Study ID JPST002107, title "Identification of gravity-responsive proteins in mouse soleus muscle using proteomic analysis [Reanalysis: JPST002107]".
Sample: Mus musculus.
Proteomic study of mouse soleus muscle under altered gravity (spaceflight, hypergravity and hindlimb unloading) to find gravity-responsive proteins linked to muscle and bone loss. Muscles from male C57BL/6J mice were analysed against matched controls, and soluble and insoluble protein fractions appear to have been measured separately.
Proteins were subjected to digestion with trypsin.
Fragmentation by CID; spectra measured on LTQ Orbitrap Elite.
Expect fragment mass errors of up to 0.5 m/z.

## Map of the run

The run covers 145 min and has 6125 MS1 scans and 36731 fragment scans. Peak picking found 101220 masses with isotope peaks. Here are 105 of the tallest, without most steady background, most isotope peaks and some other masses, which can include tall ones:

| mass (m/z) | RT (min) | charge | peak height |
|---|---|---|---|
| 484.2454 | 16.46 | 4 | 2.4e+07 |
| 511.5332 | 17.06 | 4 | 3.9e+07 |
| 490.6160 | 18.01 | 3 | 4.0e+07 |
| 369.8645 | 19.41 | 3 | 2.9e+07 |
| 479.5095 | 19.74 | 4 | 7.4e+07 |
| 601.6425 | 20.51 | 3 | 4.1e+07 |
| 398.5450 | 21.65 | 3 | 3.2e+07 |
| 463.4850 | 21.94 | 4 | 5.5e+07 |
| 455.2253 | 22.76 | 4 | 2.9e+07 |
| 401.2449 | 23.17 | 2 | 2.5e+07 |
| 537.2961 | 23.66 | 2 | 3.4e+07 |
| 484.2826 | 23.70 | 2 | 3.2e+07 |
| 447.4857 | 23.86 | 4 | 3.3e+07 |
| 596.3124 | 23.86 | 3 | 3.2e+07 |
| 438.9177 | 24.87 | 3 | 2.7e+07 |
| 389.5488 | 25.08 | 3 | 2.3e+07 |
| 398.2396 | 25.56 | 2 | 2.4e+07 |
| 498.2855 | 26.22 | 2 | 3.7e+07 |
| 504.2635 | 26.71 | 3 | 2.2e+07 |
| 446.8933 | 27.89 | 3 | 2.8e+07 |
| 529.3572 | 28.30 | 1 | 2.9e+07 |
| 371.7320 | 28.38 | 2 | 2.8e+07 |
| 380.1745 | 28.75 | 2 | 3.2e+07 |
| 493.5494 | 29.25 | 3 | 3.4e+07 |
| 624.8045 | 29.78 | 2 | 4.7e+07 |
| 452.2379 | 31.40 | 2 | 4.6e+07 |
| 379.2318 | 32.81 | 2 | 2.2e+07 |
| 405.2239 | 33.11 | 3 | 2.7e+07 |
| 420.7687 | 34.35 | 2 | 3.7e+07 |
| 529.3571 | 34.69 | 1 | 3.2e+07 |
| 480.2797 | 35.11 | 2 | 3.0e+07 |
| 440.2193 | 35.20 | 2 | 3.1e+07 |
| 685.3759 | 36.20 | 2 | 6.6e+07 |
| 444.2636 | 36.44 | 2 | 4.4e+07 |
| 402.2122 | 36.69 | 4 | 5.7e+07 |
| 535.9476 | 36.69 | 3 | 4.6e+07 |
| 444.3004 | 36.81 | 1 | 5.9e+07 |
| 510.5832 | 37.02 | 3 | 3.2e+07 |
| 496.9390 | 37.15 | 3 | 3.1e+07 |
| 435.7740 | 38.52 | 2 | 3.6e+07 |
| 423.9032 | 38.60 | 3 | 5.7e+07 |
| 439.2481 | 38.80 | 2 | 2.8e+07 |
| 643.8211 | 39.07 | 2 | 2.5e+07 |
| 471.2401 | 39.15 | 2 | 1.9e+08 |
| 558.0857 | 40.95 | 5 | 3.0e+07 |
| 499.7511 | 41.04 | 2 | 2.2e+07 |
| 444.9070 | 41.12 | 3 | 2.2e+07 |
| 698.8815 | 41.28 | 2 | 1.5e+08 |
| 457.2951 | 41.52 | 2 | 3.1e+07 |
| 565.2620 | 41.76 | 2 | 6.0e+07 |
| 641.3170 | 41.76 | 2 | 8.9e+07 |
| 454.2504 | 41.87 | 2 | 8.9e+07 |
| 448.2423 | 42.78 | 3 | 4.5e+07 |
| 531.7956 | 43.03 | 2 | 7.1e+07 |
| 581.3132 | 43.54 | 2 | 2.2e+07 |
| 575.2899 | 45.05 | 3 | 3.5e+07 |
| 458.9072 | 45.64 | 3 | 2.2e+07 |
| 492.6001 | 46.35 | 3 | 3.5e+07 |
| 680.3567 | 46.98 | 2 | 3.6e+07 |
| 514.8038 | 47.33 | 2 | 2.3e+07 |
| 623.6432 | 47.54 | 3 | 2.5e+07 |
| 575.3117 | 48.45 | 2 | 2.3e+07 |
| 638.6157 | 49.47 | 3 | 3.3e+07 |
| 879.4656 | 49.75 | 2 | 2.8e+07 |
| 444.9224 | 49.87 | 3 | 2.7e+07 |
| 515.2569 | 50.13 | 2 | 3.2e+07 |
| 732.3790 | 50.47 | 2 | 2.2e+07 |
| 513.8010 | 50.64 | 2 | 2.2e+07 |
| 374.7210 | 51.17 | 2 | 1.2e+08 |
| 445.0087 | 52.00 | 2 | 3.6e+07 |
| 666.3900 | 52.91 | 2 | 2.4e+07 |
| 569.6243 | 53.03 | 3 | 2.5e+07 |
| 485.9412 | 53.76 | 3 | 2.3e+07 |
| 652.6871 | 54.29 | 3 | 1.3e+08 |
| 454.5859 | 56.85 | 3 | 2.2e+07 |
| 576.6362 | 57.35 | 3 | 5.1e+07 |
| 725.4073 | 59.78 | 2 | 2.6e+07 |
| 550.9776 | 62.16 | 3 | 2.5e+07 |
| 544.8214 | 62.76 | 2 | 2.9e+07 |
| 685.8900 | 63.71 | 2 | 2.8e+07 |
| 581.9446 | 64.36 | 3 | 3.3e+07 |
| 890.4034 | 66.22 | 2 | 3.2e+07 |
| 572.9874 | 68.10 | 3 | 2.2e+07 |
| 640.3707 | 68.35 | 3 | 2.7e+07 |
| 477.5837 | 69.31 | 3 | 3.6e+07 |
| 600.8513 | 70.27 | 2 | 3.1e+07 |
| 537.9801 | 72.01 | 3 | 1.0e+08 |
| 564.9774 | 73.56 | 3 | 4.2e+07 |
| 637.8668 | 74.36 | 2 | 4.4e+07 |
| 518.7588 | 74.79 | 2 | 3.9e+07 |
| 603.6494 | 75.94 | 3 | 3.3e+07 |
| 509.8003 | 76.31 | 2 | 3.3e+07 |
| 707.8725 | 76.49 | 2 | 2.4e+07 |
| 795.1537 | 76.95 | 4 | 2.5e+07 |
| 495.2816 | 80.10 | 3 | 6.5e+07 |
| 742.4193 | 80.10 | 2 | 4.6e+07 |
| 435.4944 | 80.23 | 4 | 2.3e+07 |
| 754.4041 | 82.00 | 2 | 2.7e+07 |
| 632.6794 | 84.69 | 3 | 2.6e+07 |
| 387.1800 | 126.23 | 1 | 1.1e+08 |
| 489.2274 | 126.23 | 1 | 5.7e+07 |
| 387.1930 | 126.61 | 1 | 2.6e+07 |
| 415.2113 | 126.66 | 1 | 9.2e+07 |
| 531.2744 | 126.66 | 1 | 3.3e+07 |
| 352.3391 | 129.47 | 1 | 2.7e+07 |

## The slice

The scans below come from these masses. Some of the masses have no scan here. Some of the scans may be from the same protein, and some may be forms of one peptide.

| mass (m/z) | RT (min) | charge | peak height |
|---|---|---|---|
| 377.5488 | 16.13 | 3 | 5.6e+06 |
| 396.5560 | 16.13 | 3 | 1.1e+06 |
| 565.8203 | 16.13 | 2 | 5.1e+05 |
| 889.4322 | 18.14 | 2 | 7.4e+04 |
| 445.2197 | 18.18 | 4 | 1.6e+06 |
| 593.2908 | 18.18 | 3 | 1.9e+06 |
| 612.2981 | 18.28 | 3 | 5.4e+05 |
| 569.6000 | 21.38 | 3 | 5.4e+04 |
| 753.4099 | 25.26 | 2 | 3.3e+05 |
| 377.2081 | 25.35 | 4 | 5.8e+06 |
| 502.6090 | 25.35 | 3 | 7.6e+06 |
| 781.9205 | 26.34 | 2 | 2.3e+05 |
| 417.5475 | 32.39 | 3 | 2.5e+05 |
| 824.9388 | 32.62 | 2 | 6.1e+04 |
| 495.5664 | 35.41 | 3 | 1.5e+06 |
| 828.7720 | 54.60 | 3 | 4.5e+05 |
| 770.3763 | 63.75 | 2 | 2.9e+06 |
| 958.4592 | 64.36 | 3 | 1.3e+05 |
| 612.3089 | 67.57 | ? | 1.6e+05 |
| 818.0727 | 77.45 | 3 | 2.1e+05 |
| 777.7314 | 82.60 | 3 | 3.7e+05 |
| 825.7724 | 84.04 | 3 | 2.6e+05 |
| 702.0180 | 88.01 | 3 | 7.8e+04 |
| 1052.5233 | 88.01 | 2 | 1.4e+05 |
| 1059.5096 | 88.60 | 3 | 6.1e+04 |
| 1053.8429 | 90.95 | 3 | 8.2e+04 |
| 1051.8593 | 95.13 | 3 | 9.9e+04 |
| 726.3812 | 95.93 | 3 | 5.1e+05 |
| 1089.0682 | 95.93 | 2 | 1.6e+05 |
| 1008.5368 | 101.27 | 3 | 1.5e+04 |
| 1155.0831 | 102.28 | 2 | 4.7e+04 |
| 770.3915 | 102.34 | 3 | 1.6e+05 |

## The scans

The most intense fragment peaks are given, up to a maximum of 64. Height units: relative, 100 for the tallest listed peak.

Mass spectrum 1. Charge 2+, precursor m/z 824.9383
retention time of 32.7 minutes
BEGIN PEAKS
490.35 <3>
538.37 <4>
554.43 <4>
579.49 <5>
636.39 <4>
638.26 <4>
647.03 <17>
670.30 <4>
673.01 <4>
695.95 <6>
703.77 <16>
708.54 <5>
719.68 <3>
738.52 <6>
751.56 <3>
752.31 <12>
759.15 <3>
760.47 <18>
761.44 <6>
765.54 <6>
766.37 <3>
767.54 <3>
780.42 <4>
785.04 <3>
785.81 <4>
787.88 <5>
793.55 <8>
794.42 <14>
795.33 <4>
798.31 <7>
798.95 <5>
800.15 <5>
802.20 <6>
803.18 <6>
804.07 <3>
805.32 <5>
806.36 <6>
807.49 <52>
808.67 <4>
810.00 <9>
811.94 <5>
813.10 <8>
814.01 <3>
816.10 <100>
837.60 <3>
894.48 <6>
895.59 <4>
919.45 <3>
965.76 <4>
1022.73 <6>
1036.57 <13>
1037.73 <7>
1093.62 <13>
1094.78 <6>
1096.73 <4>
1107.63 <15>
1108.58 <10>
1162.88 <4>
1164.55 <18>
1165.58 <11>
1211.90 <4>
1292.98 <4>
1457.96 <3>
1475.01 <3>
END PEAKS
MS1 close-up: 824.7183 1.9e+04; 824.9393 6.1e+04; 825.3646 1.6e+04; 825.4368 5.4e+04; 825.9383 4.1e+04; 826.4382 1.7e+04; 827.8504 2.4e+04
Fragment annotation: 816.10 = precursor-H2O++; 760.47 = y12++; 647.03 = y10++; 703.77 = y11++; 1107.63 = y9+; 794.42 = b7-H2O+; 1036.57 = y8+; 1108.58 = y9+ iso1; 1037.73 = y8+ iso1; 579.49 = y4+; 708.54 = y5+
Candidates, best first: {"ENLK[Carbamidomethyl]AAQEEYIKR": "20%", "ENLKAAQEEYIK[Carbamidomethyl]R": "20%", "ENLKAAQEE[Carbamidomethyl]YIKR": "15%", "ENLKAAQE[Carbamidomethyl]EYIKR": "15%"}
From: Fructose-bisphosphate aldolase A (Aldoa, P05064), if the peptide is right

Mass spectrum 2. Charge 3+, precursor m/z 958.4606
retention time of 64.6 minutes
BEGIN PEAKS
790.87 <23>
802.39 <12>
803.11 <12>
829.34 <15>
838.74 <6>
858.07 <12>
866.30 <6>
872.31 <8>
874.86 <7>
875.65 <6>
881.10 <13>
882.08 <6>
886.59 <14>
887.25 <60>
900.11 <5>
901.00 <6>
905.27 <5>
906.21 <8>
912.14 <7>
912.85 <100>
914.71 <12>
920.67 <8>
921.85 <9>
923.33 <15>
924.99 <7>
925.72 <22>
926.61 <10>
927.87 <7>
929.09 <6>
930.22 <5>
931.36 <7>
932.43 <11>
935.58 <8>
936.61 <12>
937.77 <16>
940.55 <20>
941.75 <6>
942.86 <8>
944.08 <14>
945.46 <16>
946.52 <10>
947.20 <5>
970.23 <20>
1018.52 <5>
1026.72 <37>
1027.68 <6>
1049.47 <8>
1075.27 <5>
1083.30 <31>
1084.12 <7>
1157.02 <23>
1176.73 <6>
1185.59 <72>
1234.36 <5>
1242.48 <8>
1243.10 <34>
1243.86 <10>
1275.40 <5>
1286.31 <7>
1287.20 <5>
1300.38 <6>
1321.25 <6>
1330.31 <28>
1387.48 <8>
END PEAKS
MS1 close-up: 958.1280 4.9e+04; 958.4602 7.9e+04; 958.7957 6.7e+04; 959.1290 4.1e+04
Fragment annotation: 912.85 = y15++; 1185.59 = y20++; 887.25 = y23+++; 1026.72 = y17++; 1243.10 = y21++; 1083.30 = y18++; 1157.02 = y19++; 970.23 = y16++; 858.07 = y22+++; 802.39 = y13++; 1049.47 = b10+; 1387.48 = y24++; 1286.31 = y22++; 866.30 = y7+
Candidates, best first: {"VDSSN[Deamidated]GFLIDGYPREVKQGEEFEQK selected as M+1": "35%", "VDSSNGFLIDGYPREVKQ[Deamidated]GEEFEQK selected as M+1": "35%", "VDSSNGFLIDGYPREVKQGEEFEQ[Deamidated]K selected as M+1": "10%"}
From: Adenylate kinase isoenzyme 1 (Ak1, Q9R0Y5), if the peptide is right

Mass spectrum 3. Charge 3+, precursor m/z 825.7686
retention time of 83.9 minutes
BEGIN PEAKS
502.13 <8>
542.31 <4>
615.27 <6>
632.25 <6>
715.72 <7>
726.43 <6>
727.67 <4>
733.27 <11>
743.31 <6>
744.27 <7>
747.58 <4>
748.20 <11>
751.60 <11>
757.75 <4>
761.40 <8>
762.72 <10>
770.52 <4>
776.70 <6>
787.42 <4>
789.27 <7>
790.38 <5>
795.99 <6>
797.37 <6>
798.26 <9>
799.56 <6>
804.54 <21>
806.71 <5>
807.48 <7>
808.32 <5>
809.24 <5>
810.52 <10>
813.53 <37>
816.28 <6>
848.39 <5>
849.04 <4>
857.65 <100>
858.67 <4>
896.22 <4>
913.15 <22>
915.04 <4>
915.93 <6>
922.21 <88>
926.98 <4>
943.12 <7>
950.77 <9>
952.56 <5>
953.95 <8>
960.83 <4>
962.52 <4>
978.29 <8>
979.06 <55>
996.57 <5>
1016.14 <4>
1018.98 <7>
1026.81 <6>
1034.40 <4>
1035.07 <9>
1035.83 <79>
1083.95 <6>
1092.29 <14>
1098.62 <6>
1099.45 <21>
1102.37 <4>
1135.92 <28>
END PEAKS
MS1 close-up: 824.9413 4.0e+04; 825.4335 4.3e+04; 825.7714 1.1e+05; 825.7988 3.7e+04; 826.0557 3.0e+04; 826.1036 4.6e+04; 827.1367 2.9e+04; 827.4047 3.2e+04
Fragment annotation: 857.65 = y16++; 1035.83 = y19++; 979.06 = y18++; 1135.92 = y21++; 1099.45 = b21-H2O++; 733.27 = a7+; 761.40 = b7+; 632.25 = b6+; 787.42 = y7+
Candidates, best first: {"GM[Oxidation]SLNLEPDN[Deamidated]VGVVVFGNDKLIK": "35%", "GM[Oxidation]SLNLEPDNVGVVVFGNDKLIK selected as M+1": "25%", "GM[Oxidation]SLNLEPDNVGVVVFGN[Deamidated]DKLIK": "20%"}
From: ATP synthase F(1) complex subunit alpha, mitochondrial (Atp5f1a, Q03265), if the peptide is right

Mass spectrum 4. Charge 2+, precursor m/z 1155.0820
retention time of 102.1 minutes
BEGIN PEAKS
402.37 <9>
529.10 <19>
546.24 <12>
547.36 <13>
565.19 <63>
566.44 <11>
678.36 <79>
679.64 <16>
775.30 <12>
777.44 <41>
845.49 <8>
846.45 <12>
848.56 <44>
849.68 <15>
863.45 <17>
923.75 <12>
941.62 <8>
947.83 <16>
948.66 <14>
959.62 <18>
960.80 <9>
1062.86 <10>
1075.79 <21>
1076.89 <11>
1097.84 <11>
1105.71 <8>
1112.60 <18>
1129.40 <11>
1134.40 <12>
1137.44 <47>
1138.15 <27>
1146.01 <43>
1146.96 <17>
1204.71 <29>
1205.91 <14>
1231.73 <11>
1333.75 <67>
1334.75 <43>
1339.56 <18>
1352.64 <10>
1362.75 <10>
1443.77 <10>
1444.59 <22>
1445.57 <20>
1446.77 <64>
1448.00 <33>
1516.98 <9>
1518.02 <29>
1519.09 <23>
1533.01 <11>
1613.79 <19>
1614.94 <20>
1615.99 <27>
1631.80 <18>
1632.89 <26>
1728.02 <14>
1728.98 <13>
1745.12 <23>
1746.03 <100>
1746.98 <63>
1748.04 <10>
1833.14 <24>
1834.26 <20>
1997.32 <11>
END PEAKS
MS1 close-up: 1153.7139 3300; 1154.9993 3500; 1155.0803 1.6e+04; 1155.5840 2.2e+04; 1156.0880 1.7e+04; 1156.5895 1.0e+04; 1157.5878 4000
Fragment annotation: 1746.03 = y16+; 678.36 = y6+; 1333.75 = y12+; 1446.77 = y13+; 565.19 = y5+; 1746.98 = y16+ iso1; 848.56 = y8+; 1146.01 = precursor-H2O++; 1334.75 = y12+ iso1; 777.44 = y7+; 1204.71 = y11+; 1518.02 = y14+; 1833.14 = y17+; 1745.12 = b16+; 1519.09 = y14+ iso1; 1444.59 = b13-NH3+; 1075.79 = y10+; 1445.57 = b13-NH3+ iso1; 1834.26 = y17+ iso1; 1614.94 = b15-H2O+ iso1; 1613.79 = b15-H2O+; 959.62 = b9-NH3+; 1631.80 = b15+; 863.45 = b8+; 947.83 = y9+; 849.68 = y8+ iso1; 1728.02 = y16-H2O+ or b16-NH3+; 547.36 = y5-H2O+ or b5-NH3+; 546.24 = b5-H2O+; 775.30 = b7-NH3+; 846.45 = b8-NH3+; 1076.89 = y10+ iso1; 1362.75 = b12+; 1443.77 = b13-H2O+; 1062.86 = y19++; 960.80 = b9-NH3+ iso1; 402.37 = y4+; 845.49 = b8-H2O+; 1105.71 = b10+
Candidates, best first: {"QGQYSPMAIEEQVAVIYAGVR": "99%"}
From: ATP synthase F(1) complex subunit alpha, mitochondrial (Atp5f1a, Q03265)

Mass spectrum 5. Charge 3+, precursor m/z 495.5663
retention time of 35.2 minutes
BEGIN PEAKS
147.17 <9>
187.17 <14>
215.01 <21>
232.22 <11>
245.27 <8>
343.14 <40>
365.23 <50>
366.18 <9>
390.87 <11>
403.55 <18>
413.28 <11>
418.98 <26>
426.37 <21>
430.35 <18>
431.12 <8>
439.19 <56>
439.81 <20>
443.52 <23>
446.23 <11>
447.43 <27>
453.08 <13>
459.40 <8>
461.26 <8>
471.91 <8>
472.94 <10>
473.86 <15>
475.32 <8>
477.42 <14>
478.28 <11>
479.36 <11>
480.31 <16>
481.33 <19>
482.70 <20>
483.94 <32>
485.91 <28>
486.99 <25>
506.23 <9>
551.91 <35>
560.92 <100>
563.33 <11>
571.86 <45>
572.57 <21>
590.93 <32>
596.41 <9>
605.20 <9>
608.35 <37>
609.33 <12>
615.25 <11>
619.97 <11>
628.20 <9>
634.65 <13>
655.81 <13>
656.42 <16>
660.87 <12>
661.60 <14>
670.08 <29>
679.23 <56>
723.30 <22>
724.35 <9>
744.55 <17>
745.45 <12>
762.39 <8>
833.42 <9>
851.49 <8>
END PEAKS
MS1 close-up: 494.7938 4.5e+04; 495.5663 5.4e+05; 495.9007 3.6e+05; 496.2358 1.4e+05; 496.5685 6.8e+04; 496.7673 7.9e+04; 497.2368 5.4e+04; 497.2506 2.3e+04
Fragment annotation: 560.92 = b10++; 439.19 = b7++; 365.23 = y3+; 571.86 = y10++; 343.14 = b3+; 608.35 = y6+; 551.91 = b10-H2O++; 670.08 = b12++; 723.30 = y7+; 215.01 = b2+; 426.37 = y8++; 480.31 = y4+; 609.33 = y6+ iso1; 366.18 = y3+ iso1; 506.23 = b4+; 724.35 = y7+ iso1; 147.17 = y1+; 762.39 = b6+; 851.49 = y8+
Candidates, best first: {"C[Pyro-carbamidomethyl]AQYKKDGADFAK": "70%"}
From: Fructose-bisphosphate aldolase A (Aldoa, P05064) (or a close relative), if the peptide is right

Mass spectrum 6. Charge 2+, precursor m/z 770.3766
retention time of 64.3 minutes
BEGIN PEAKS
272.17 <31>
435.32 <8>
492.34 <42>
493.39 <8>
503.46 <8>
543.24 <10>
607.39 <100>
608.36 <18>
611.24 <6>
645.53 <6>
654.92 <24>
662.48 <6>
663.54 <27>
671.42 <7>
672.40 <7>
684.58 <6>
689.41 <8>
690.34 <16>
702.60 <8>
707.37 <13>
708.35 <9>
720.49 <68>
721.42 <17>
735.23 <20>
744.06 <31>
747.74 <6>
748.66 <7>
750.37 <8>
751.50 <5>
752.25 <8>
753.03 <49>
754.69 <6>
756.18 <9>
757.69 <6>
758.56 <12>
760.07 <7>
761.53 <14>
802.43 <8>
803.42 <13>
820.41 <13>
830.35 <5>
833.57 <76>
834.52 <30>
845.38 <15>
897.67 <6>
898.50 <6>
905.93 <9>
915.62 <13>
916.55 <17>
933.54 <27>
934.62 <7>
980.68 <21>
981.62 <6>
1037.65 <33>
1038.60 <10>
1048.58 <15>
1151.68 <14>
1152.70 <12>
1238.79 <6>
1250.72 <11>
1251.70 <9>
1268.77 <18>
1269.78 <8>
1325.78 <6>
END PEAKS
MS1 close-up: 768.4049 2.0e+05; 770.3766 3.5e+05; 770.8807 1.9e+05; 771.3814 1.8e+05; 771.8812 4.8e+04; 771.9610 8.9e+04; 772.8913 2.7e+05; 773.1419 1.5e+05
Fragment annotation: 607.39 = y5+; 833.57 = y7+; 720.49 = y6+; 492.34 = y4+; 1037.65 = y9+; 272.17 = y2+; 834.52 = y7+ iso1; 663.54 = y12++; 933.54 = b9+; 980.68 = y8+; 608.36 = y5+ iso1; 1268.77 = b12+; 916.55 = b9-NH3+; 721.42 = y6+ iso1; 690.34 = b7-NH3+; 1048.58 = b10+; 1151.68 = y10+; 761.53 = precursor-H2O++; 820.41 = b8+; 707.37 = b7+; 803.42 = b8-NH3+; 915.62 = b9-H2O+; 1152.70 = y10+ iso1; 1250.72 = b12-H2O+; 543.24 = b6-NH3+; 1038.60 = y9+ iso1; 1251.70 = b12-H2O+ iso1; 493.39 = y4+ iso1; 689.41 = b7-H2O+; 802.43 = b8-H2O+; 435.32 = y3+; 503.46 = b5+; 1269.78 = b12+ iso1; 934.62 = b9+ iso1; 1238.79 = y11+; 981.62 = y8+ iso1; 1325.78 = y12+
Candidates, best first: {"VDSSNGFLIDGYPR": "99%"}
From: Adenylate kinase isoenzyme 1 (Ak1, Q9R0Y5)

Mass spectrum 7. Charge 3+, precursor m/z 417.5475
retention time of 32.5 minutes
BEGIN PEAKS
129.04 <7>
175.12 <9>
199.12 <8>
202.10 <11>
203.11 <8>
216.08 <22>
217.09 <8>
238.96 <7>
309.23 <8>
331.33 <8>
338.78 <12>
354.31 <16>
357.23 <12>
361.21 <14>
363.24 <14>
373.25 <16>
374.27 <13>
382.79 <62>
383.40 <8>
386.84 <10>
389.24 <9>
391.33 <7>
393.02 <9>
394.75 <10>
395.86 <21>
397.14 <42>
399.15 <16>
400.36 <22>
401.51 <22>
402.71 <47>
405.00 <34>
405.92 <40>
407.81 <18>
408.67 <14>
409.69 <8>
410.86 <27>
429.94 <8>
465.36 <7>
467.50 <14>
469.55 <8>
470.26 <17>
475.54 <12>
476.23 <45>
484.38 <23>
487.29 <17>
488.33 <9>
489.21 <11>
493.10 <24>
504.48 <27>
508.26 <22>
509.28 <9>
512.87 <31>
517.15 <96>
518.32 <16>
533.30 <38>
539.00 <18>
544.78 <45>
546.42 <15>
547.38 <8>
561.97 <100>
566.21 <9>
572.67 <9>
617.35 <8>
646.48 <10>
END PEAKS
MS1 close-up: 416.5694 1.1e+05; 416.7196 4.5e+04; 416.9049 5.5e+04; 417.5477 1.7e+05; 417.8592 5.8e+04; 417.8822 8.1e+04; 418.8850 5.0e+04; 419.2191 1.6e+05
Fragment annotation: 561.97 = y9++; 382.79 = y5++; 476.23 = y7++; 504.48 = y8++; 216.08 = a2+; 539.00 = b9++; 487.29 = b5+; 546.42 = y3+; 361.21 = y2+; 175.12 = y1+; 617.35 = y4+
Candidates, best first: {"KDGADFAK[Carbamidomethyl]WR": "75%"}
From: Fructose-bisphosphate aldolase A (Aldoa, P05064) (or a close relative), if the peptide is right

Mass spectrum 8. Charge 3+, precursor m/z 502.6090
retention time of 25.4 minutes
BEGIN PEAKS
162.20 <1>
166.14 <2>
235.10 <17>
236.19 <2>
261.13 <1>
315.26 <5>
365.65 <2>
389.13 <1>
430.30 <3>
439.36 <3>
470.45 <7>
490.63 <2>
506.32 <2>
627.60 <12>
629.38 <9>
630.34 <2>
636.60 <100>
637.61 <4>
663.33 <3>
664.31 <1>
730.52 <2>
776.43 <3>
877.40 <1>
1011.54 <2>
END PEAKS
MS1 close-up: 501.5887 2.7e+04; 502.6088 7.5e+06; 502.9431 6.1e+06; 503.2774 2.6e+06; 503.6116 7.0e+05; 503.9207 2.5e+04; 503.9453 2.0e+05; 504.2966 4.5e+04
Fragment annotation: 636.60 = y11++; 235.10 = b2+; 627.60 = y11-H2O++; 629.38 = y5+; 470.45 = y12+++; 315.26 = y5++; 439.36 = b8++; 663.33 = b6+; 776.43 = b7+; 430.30 = b8-H2O++; 730.52 = y6+; 365.65 = y6++; 630.34 = y5+ iso1; 1011.54 = y9+; 877.40 = b8+; 664.31 = b6+ iso1
Candidates, best first: {"PHPYPALTPEQKK": "99%"}
From: Fructose-bisphosphate aldolase A (Aldoa, P05064)

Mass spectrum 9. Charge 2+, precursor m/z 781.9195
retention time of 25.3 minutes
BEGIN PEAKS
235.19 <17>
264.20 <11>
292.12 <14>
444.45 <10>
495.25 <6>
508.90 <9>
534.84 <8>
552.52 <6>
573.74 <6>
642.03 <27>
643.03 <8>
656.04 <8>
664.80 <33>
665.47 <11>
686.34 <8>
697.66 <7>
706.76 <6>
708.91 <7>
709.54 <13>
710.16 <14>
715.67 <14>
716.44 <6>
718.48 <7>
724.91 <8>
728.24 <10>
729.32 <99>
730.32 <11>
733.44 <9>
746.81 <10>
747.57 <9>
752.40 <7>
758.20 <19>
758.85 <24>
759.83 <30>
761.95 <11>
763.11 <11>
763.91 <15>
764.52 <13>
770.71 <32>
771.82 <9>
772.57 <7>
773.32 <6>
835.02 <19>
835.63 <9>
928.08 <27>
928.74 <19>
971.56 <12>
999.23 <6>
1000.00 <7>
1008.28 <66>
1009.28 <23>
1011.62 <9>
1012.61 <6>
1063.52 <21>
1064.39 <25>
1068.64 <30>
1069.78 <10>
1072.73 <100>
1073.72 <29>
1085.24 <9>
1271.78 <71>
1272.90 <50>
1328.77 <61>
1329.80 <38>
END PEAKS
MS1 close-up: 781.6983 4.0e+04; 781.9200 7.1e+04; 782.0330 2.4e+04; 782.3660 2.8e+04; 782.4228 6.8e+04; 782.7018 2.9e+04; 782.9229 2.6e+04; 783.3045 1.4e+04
Against scan 8, the neutral mass is about 57.02 Da heavier. The peaks in common include that scan's b2+. Shifted by that mass, divided by the ion's charge: that scan's y5+ to 686.34, y9+ to 1068.64, y11++ to 664.80.
Fragment annotation: 1328.77 = y11+; 1329.80 = y11+ iso1; 664.80 = y11++; 1068.64 = y9+; 235.19 = b2+; 971.56 = y8+; 1069.78 = y9+ iso1; 733.44 = y12++; 534.84 = y9++; 686.34 = y5+; 656.04 = y11-H2O++; 708.91 = b12++; 495.25 = b4+; 552.52 = b10++
Candidates, best first: {"PHPYPALTPEQK[Carbamidomethyl]K": "50%", "PHPYPALTPE[Carbamidomethyl]QKK": "20%"}
From: Fructose-bisphosphate aldolase A (Aldoa, P05064), if the peptide is right

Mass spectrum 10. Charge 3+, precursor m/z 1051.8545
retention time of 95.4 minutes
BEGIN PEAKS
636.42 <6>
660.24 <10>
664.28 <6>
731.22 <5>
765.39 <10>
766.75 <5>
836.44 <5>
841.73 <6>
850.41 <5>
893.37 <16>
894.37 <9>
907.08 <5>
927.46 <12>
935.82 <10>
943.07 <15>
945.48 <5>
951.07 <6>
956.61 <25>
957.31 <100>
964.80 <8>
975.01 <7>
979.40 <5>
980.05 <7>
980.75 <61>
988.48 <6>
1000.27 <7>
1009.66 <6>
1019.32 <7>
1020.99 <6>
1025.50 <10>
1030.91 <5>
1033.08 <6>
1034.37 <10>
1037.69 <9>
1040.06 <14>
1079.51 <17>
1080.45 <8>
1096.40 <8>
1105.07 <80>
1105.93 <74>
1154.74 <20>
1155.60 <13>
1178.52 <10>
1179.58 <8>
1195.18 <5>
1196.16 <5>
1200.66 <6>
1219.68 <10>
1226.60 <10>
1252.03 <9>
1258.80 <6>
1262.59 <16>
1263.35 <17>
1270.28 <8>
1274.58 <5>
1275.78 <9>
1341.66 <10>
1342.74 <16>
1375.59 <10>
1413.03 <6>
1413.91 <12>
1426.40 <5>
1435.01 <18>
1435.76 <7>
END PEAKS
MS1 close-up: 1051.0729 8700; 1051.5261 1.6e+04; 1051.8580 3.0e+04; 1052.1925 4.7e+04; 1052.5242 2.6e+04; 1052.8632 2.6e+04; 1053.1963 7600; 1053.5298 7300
Fragment annotation: 1079.51 = y10+; 893.37 = y8+; 765.39 = y6+; 1341.66 = y12+; 1375.59 = b25++; 1178.52 = y11+; 894.37 = y8+ iso1; 1080.45 = y10+ iso1; 1179.58 = y11+ iso1; 1033.08 = y19++; 636.42 = y5+; 988.48 = b17++; 907.08 = b16++; 1426.40 = b26++; 850.41 = b15++; 836.44 = y7+; 1195.18 = b22++
Candidates, best first: {"QGEEFEQKIGQ[Deamidated]PTLLLYVDAGAETMTQR": "40%", "QGEEFEQ[Deamidated]KIGQPTLLLYVDAGAETMTQR": "25%", "Q[Deamidated]GEEFEQKIGQPTLLLYVDAGAETMTQR": "10%"}
From: Adenylate kinase isoenzyme 1 (Ak1, Q9R0Y5), if the peptide is right

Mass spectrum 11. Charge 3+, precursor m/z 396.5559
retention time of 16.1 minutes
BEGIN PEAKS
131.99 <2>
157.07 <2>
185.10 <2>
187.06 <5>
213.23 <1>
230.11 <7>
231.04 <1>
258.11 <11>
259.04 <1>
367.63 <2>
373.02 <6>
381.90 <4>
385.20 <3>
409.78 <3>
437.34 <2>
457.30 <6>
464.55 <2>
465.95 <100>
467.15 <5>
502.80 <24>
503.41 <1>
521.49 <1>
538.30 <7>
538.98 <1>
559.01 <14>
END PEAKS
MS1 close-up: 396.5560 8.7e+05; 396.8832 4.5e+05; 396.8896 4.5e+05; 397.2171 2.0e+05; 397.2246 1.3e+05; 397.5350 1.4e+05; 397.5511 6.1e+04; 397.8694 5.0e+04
Fragment annotation: 465.95 = y8++; 559.01 = y9++; 258.11 = b2+; 230.11 = a2+; 373.02 = y9+++
Candidates, best first: {"AWGGK[Carbamidomethyl]KENLK": "35%", "AWGGKK[Carbamidomethyl]ENLK": "35%"}
From: Fructose-bisphosphate aldolase A (Aldoa, P05064), if the peptide is right

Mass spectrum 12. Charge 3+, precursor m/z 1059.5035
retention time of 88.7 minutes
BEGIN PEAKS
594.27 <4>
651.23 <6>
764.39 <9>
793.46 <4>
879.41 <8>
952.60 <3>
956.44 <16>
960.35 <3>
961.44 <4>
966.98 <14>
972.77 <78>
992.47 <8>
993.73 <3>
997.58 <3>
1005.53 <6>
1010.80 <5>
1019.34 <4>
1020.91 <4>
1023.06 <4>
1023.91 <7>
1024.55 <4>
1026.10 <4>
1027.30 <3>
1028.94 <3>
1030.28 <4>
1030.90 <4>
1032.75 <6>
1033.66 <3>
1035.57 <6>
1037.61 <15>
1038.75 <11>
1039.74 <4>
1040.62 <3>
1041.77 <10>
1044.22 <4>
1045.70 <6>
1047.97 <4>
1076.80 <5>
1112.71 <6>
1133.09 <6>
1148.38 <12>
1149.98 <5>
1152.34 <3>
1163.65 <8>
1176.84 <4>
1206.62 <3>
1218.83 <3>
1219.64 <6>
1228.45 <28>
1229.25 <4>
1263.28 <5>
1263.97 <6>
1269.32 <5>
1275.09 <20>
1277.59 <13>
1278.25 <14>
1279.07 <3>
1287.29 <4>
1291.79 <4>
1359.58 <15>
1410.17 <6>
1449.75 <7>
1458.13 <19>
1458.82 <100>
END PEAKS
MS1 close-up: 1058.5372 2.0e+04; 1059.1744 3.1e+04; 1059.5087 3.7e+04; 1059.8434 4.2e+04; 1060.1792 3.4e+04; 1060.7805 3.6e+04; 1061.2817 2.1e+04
Fragment annotation: none made
Candidates, best first: unassigned

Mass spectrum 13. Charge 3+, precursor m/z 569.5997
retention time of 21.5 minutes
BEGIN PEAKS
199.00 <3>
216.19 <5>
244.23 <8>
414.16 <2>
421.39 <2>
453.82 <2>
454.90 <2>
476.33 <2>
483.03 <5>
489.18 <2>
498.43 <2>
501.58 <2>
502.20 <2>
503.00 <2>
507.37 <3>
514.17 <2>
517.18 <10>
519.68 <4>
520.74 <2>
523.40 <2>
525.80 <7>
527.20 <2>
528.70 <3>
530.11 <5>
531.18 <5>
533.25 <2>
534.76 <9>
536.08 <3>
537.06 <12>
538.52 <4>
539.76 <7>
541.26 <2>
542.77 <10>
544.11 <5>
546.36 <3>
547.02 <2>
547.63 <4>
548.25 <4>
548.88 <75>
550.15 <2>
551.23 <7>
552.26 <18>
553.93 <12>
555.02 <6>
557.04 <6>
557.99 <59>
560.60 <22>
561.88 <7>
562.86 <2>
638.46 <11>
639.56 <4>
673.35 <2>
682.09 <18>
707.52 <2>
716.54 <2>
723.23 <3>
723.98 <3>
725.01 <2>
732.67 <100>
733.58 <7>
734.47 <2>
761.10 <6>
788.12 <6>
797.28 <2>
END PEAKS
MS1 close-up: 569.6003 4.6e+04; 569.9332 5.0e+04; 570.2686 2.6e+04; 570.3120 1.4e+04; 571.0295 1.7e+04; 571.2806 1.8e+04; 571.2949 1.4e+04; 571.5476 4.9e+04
Fragment annotation: 732.67 = y13++; 682.09 = y12++; 638.46 = y11++; 244.23 = b2+; 216.19 = a2+
Candidates, best first: {"[Carbamidomethyl]-GETSGRVDDNEETIK": "70%", "GE[Carbamidomethyl]TSGRVDDNEETIK": "15%"}
From: Adenylate kinase isoenzyme 1 (Ak1, Q9R0Y5)

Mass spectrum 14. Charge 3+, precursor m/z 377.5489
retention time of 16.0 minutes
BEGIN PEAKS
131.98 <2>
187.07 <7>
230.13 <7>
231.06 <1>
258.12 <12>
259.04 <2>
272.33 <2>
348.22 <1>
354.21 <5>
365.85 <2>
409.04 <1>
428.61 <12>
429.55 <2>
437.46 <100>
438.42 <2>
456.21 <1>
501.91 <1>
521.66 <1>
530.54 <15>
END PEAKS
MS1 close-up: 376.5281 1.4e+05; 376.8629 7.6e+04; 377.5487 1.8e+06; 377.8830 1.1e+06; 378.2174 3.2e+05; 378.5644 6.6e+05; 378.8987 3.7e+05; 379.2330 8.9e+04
Fragment annotation: 437.46 = y8++; 530.54 = y9++; 258.12 = b2+; 428.61 = y8-H2O++ or y8-NH3++; 230.13 = a2+
Candidates, best first: {"AWGGKKENLK": "90%"}
From: Fructose-bisphosphate aldolase A (Aldoa, P05064)

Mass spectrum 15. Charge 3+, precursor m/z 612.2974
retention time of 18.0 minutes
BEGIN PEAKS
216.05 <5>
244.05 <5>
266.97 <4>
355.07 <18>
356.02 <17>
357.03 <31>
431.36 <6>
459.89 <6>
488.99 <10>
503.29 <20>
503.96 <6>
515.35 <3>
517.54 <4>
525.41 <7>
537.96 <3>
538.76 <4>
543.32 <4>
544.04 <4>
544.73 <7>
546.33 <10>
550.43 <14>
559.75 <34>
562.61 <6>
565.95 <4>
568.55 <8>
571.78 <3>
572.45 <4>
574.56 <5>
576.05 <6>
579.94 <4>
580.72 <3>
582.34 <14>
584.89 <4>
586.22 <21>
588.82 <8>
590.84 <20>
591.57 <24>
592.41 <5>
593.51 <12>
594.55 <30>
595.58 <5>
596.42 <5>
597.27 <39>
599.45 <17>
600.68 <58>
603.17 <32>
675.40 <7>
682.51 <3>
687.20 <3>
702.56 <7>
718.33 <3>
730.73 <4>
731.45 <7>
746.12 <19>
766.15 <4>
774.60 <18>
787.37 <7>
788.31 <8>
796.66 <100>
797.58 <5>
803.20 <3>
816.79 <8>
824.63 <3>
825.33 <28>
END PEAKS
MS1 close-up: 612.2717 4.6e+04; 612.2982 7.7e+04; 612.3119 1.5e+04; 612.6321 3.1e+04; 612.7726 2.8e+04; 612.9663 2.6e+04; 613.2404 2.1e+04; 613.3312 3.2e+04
Fragment annotation: 825.33 = y14++; 774.60 = y13++; 550.43 = y14+++; 593.51 = y15+++; 546.33 = y4+; 675.40 = y5+
Candidates, best first: {"GETSGRVDDNEETIK[Carbamidomethyl]K": "15%", "[Carbamidomethyl]-GETSGRVDDNEETIKK": "10%", "GE[Carbamidomethyl]TSGRVDDNEETIKK": "5%"}
From: Adenylate kinase isoenzyme 1 (Ak1, Q9R0Y5), if the peptide is right

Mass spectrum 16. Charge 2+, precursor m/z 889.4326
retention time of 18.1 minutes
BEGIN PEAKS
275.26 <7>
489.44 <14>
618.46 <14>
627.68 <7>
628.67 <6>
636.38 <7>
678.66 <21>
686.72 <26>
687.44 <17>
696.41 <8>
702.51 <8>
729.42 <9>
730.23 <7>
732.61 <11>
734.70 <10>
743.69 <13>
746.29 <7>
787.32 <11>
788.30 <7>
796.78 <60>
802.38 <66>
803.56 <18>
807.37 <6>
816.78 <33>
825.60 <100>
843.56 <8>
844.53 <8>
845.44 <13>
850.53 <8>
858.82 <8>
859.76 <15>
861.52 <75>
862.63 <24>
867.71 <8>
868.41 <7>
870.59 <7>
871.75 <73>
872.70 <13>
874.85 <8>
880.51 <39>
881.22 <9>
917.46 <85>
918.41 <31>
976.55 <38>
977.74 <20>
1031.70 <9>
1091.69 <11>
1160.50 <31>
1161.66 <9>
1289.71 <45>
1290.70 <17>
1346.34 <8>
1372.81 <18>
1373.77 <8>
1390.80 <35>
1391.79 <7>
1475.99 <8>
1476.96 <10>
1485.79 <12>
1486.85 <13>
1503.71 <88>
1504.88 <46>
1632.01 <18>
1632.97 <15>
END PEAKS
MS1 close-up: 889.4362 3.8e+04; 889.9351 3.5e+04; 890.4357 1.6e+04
Fragment annotation: 1503.71 = b14+; 917.46 = b9+; 861.52 = y7+; 802.38 = b8+; 796.78 = y14++; 1504.88 = b14+ iso1; 1289.71 = b12+; 880.51 = precursor-H2O++; 976.55 = y8+; 1390.80 = b13+; 816.78 = b15++; 918.41 = b9+ iso1; 1160.50 = b11+; 862.63 = y7+ iso1; 977.74 = y8+ iso1; 803.56 = b8+ iso1; 1290.70 = b12+ iso1; 687.44 = b7+; 489.44 = y4+; 618.46 = y5+; 1485.79 = b14-H2O+; 1091.69 = y9+; 729.42 = y6-H2O+; 1161.66 = b11+ iso1; 702.51 = y12++; 844.53 = y7-NH3+; 843.56 = y7-H2O+; 1391.79 = b13+ iso1; 275.26 = y2+; 636.38 = b12-H2O++
Candidates, best first: {"GETSGRVDDNEETIKK": "99%"}
From: Adenylate kinase isoenzyme 1 (Ak1, Q9R0Y5)

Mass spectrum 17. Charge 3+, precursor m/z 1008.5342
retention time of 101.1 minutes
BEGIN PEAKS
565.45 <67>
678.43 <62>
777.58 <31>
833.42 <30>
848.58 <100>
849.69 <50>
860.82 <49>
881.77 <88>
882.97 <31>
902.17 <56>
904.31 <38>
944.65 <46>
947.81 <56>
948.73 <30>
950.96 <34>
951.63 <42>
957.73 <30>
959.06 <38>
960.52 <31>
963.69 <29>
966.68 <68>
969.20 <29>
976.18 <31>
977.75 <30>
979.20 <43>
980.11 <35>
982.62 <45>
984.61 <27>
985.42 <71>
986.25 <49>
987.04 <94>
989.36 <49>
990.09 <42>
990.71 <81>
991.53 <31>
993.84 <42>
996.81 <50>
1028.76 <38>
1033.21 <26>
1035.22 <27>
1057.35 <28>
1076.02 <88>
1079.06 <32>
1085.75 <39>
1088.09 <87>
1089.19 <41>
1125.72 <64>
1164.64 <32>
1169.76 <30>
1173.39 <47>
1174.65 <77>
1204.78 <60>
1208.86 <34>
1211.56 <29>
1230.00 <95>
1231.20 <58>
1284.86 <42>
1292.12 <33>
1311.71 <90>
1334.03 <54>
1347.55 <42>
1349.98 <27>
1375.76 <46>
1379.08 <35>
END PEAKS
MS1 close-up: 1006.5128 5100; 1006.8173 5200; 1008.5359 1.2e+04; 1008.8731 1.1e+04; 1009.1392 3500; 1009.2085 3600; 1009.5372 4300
Fragment annotation: 848.58 = y8+; 1230.00 = b22++; 881.77 = y16++; 1088.09 = b19++; 1174.65 = b10+; 565.45 = y5+; 678.43 = y6+; 1204.78 = y11+; 947.81 = y9+; 1334.03 = y12+; 849.69 = y8+ iso1; 1173.39 = b21++; 777.58 = y7+; 948.73 = y9+ iso1; 833.42 = y15++
Candidates, best first: {"LTELLKQGQYSPM[Oxidation]AIEEQVAVIYAGVR selected as M+1": "70%", "LTELLKQ[Deamidated]GQYSPM[Oxidation]AIEEQVAVIYAGVR": "5%", "LTELLKQGQ[Deamidated]YSPM[Oxidation]AIEEQVAVIYAGVR": "5%"}
From: ATP synthase F(1) complex subunit alpha, mitochondrial (Atp5f1a, Q03265)

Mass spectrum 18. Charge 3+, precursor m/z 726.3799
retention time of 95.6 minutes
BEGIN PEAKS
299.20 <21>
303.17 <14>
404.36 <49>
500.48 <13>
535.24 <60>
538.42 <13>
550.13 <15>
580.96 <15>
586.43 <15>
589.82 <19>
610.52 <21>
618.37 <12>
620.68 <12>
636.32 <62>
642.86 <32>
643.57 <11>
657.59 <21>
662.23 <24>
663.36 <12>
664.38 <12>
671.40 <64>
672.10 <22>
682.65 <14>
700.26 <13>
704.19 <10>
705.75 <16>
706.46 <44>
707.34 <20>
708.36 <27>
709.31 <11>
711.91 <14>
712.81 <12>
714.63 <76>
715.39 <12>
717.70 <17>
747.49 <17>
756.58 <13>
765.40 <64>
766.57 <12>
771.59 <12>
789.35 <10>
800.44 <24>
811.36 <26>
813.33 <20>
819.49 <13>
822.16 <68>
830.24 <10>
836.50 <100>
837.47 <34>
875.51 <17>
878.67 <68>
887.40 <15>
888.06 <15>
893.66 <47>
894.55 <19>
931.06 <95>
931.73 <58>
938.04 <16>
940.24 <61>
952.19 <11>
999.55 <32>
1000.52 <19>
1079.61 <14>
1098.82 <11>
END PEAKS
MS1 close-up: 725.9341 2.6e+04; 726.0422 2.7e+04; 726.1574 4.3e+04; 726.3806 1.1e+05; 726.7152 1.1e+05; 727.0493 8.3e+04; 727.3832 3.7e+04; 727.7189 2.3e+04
Fragment annotation: 836.50 = y7+ or b8+; 878.67 = b17-H2O++; 822.16 = b16++; 765.40 = y6+; 671.40 = y12++ or b13++; 636.32 = y5+; 940.24 = y17++; 535.24 = y4+; 404.36 = y3+; 893.66 = y8+; 642.86 = b12++; 999.55 = b9+; 610.52 = b6+; 299.20 = b3+; 589.82 = y11++; 894.55 = y8+ iso1; 1000.52 = b9+ iso1; 875.51 = y8-H2O+; 938.04 = b18++; 887.40 = b17++; 550.13 = b10++; 303.17 = y2+; 1079.61 = y10+; 819.49 = b8-NH3+ or y7-NH3+; 618.37 = y5-H2O+; 766.57 = y6+ iso1; 771.59 = b15++; 1098.82 = b10+
Candidates, best first: {"IGQPTLLLYVDAGAETMTQR": "99%"}
From: Adenylate kinase isoenzyme 1 (Ak1, Q9R0Y5)

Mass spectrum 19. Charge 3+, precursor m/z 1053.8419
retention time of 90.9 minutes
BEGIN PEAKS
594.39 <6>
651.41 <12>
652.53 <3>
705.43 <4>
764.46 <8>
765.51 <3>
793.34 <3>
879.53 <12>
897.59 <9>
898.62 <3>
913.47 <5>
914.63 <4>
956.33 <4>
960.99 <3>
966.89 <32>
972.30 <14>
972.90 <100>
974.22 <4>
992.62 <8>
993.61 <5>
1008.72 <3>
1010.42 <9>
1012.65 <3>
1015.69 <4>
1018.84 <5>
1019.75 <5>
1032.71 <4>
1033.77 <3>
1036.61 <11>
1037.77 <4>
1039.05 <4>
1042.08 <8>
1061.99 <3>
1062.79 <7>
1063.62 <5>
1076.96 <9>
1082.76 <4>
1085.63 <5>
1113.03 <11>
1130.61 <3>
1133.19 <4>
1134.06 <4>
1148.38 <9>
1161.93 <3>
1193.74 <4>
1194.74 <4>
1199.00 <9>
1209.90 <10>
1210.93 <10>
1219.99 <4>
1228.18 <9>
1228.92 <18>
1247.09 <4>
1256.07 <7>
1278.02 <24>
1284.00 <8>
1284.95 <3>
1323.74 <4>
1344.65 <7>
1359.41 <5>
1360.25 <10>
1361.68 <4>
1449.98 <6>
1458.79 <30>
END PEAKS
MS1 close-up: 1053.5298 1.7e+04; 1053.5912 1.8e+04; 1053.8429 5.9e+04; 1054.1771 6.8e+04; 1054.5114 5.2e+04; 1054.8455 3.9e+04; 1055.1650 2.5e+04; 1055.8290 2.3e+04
Fragment annotation: 972.90 = y27+++; 966.89 = y27-H2O+++ or y27-NH3+++; 1278.02 = y24++; 879.53 = y8+; 651.41 = y6+; 1113.03 = y21++; 1228.18 = y23++; 1199.00 = b22++; 1148.38 = y22++; 1010.42 = y28+++; 1284.00 = b24++; 764.46 = y7+; 594.39 = y5+; 1359.41 = y25++; 1323.74 = y12+; 705.43 = b6+; 765.51 = y7+ iso1; 652.53 = y6+ iso1
Candidates, best first: {"MLPTYVC[Carbamidomethyl]ATPDGTEKGDFLALDLGGTNFR": "99%"}
From: Hexokinase-2 (Hk2, O08528)

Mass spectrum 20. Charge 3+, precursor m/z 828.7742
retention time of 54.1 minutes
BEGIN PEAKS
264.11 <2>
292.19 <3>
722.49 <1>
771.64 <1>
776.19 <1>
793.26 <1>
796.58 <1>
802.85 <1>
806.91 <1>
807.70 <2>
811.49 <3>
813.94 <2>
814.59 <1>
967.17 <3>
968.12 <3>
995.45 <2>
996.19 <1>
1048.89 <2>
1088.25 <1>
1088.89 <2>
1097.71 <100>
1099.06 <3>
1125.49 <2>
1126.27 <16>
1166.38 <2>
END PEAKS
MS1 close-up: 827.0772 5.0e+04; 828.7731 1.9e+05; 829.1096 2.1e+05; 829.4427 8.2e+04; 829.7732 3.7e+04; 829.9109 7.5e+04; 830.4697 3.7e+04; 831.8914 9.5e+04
Fragment annotation: none made
Candidates, best first: no peptide assigned

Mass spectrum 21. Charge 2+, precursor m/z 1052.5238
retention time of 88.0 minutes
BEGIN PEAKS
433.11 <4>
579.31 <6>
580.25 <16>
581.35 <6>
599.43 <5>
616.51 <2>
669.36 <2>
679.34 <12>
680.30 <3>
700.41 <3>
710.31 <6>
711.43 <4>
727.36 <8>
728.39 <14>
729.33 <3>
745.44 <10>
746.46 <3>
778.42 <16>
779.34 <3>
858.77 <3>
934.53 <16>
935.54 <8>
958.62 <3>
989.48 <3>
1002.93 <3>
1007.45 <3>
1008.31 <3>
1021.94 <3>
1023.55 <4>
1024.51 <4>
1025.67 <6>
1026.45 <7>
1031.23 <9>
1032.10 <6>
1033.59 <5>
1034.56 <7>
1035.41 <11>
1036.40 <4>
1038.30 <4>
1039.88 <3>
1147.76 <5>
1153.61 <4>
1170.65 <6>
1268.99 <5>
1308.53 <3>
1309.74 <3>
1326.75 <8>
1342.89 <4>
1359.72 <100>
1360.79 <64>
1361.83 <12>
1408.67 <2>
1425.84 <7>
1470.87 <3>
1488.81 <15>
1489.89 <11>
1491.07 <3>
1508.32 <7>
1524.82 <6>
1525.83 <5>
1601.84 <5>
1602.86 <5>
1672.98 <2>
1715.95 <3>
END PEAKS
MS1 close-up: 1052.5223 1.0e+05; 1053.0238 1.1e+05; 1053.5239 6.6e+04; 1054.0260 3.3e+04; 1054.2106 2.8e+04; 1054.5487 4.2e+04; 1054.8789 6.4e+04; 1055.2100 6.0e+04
Fragment annotation: 1359.72 = y13+; 1360.79 = y13+ iso1; 778.42 = y7+; 580.25 = y5+; 934.53 = y9+; 1488.81 = y14+; 728.39 = b7-NH3+; 679.34 = y6+; 1489.89 = y14+ iso1; 745.44 = b7+; 935.54 = y9+ iso1; 727.36 = b7-H2O+; 1326.75 = b13+; 1425.84 = b14+; 1524.82 = b15+; 581.35 = y5+ iso1; 1170.65 = b11+; 1601.84 = y15+; 599.43 = b6-NH3+; 1033.59 = y10+; 1525.83 = b15+ iso1; 1602.86 = y15+ iso1; 1147.76 = y11+; 433.11 = y4+; 1153.61 = b11-NH3+; 779.34 = y7+ iso1; 1309.74 = b13-NH3+; 746.46 = b7+ iso1; 729.33 = b7-NH3+ iso1; 958.62 = y18++; 680.30 = y6+ iso1; 1715.95 = y16+; 1408.67 = b14-NH3+
Candidates, best first: {"GMSLNLEPDNVGVVVFGNDK": "99%"}
From: ATP synthase F(1) complex subunit alpha, mitochondrial (Atp5f1a, Q03265)

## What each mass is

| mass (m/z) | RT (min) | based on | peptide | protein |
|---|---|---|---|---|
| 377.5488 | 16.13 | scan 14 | AWGGKKENLK | Aldoa |
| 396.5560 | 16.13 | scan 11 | AWGGK[Carbamidomethyl]KENLK (only a guess) | Aldoa, if the peptide is right |
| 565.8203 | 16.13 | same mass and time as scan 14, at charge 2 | AWGGKKENLK | Aldoa |
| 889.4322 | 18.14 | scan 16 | GETSGRVDDNEETIKK | Ak1 |
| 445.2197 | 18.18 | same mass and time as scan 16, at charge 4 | GETSGRVDDNEETIKK | Ak1 |
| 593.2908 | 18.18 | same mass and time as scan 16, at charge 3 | GETSGRVDDNEETIKK | Ak1 |
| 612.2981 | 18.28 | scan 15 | GETSGRVDDNEETIK[Carbamidomethyl]K (only a guess) | Ak1, if the peptide is right |
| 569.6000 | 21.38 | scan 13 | [Carbamidomethyl]-GETSGRVDDNEETIK (site uncertain) | Ak1 |
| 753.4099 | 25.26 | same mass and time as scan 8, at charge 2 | PHPYPALTPEQKK | Aldoa |
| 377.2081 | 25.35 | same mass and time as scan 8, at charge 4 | PHPYPALTPEQKK | Aldoa |
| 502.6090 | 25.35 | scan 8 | PHPYPALTPEQKK | Aldoa |
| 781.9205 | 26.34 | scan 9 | PHPYPALTPEQK[Carbamidomethyl]K (uncertain) | Aldoa, if the peptide is right |
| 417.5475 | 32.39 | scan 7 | KDGADFAK[Carbamidomethyl]WR (uncertain) | Aldoa (or a close relative), if the peptide is right |
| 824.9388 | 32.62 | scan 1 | ENLK[Carbamidomethyl]AAQEEYIKR (only a guess) | Aldoa, if the peptide is right |
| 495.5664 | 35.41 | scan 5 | C[Pyro-carbamidomethyl]AQYKKDGADFAK (uncertain) | Aldoa (or a close relative), if the peptide is right |
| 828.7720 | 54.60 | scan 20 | unlabelled | - |
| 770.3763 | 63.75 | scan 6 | VDSSNGFLIDGYPR | Ak1 |
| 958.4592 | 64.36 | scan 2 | VDSSN[Deamidated]GFLIDGYPREVKQGEEFEQK selected as M+1 (only a guess) | Ak1, if the peptide is right |
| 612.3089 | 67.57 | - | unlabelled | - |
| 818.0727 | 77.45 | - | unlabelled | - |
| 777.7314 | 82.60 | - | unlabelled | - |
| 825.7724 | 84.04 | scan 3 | GM[Oxidation]SLNLEPDN[Deamidated]VGVVVFGNDKLIK (only a guess) | Atp5f1a, if the peptide is right |
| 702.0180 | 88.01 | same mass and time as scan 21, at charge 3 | GMSLNLEPDNVGVVVFGNDK | Atp5f1a |
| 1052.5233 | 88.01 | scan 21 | GMSLNLEPDNVGVVVFGNDK | Atp5f1a |
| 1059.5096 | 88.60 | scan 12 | unlabelled | - |
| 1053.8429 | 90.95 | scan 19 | MLPTYVC[Carbamidomethyl]ATPDGTEKGDFLALDLGGTNFR | Hk2 |
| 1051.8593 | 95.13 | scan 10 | QGEEFEQKIGQ[Deamidated]PTLLLYVDAGAETMTQR (only a guess) | Ak1, if the peptide is right |
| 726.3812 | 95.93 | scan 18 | IGQPTLLLYVDAGAETMTQR | Ak1 |
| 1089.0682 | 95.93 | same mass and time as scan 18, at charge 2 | IGQPTLLLYVDAGAETMTQR | Ak1 |
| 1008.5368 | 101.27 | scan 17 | LTELLKQGQYSPM[Oxidation]AIEEQVAVIYAGVR selected as M+1 (modification uncertain) | Atp5f1a |
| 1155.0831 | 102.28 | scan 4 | QGQYSPMAIEEQVAVIYAGVR | Atp5f1a |
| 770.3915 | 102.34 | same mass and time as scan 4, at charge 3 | QGQYSPMAIEEQVAVIYAGVR | Atp5f1a |

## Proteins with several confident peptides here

- Scans 4, 17 and 21: 3 peptides of ATP synthase F(1) complex subunit alpha, mitochondrial (Atp5f1a, Q03265). These scans cover residues 104-123 and 467-493 of its 553 residues. Scan 3 may belong here too.
- Scans 6, 13, 16 and 18: 4 peptides of Adenylate kinase isoenzyme 1 (Ak1, Q9R0Y5). These scans cover residues 84-97, 109-128 and 133-148 of its 194 residues. Scans 2, 10 and 15 may belong here too.
- Scans 8 and 14: 2 peptides of Fructose-bisphosphate aldolase A (Aldoa, P05064). These scans cover residues 2-14 and 313-322 of its 364 residues. Scans 1, 5, 7, 9 and 11 may belong here too.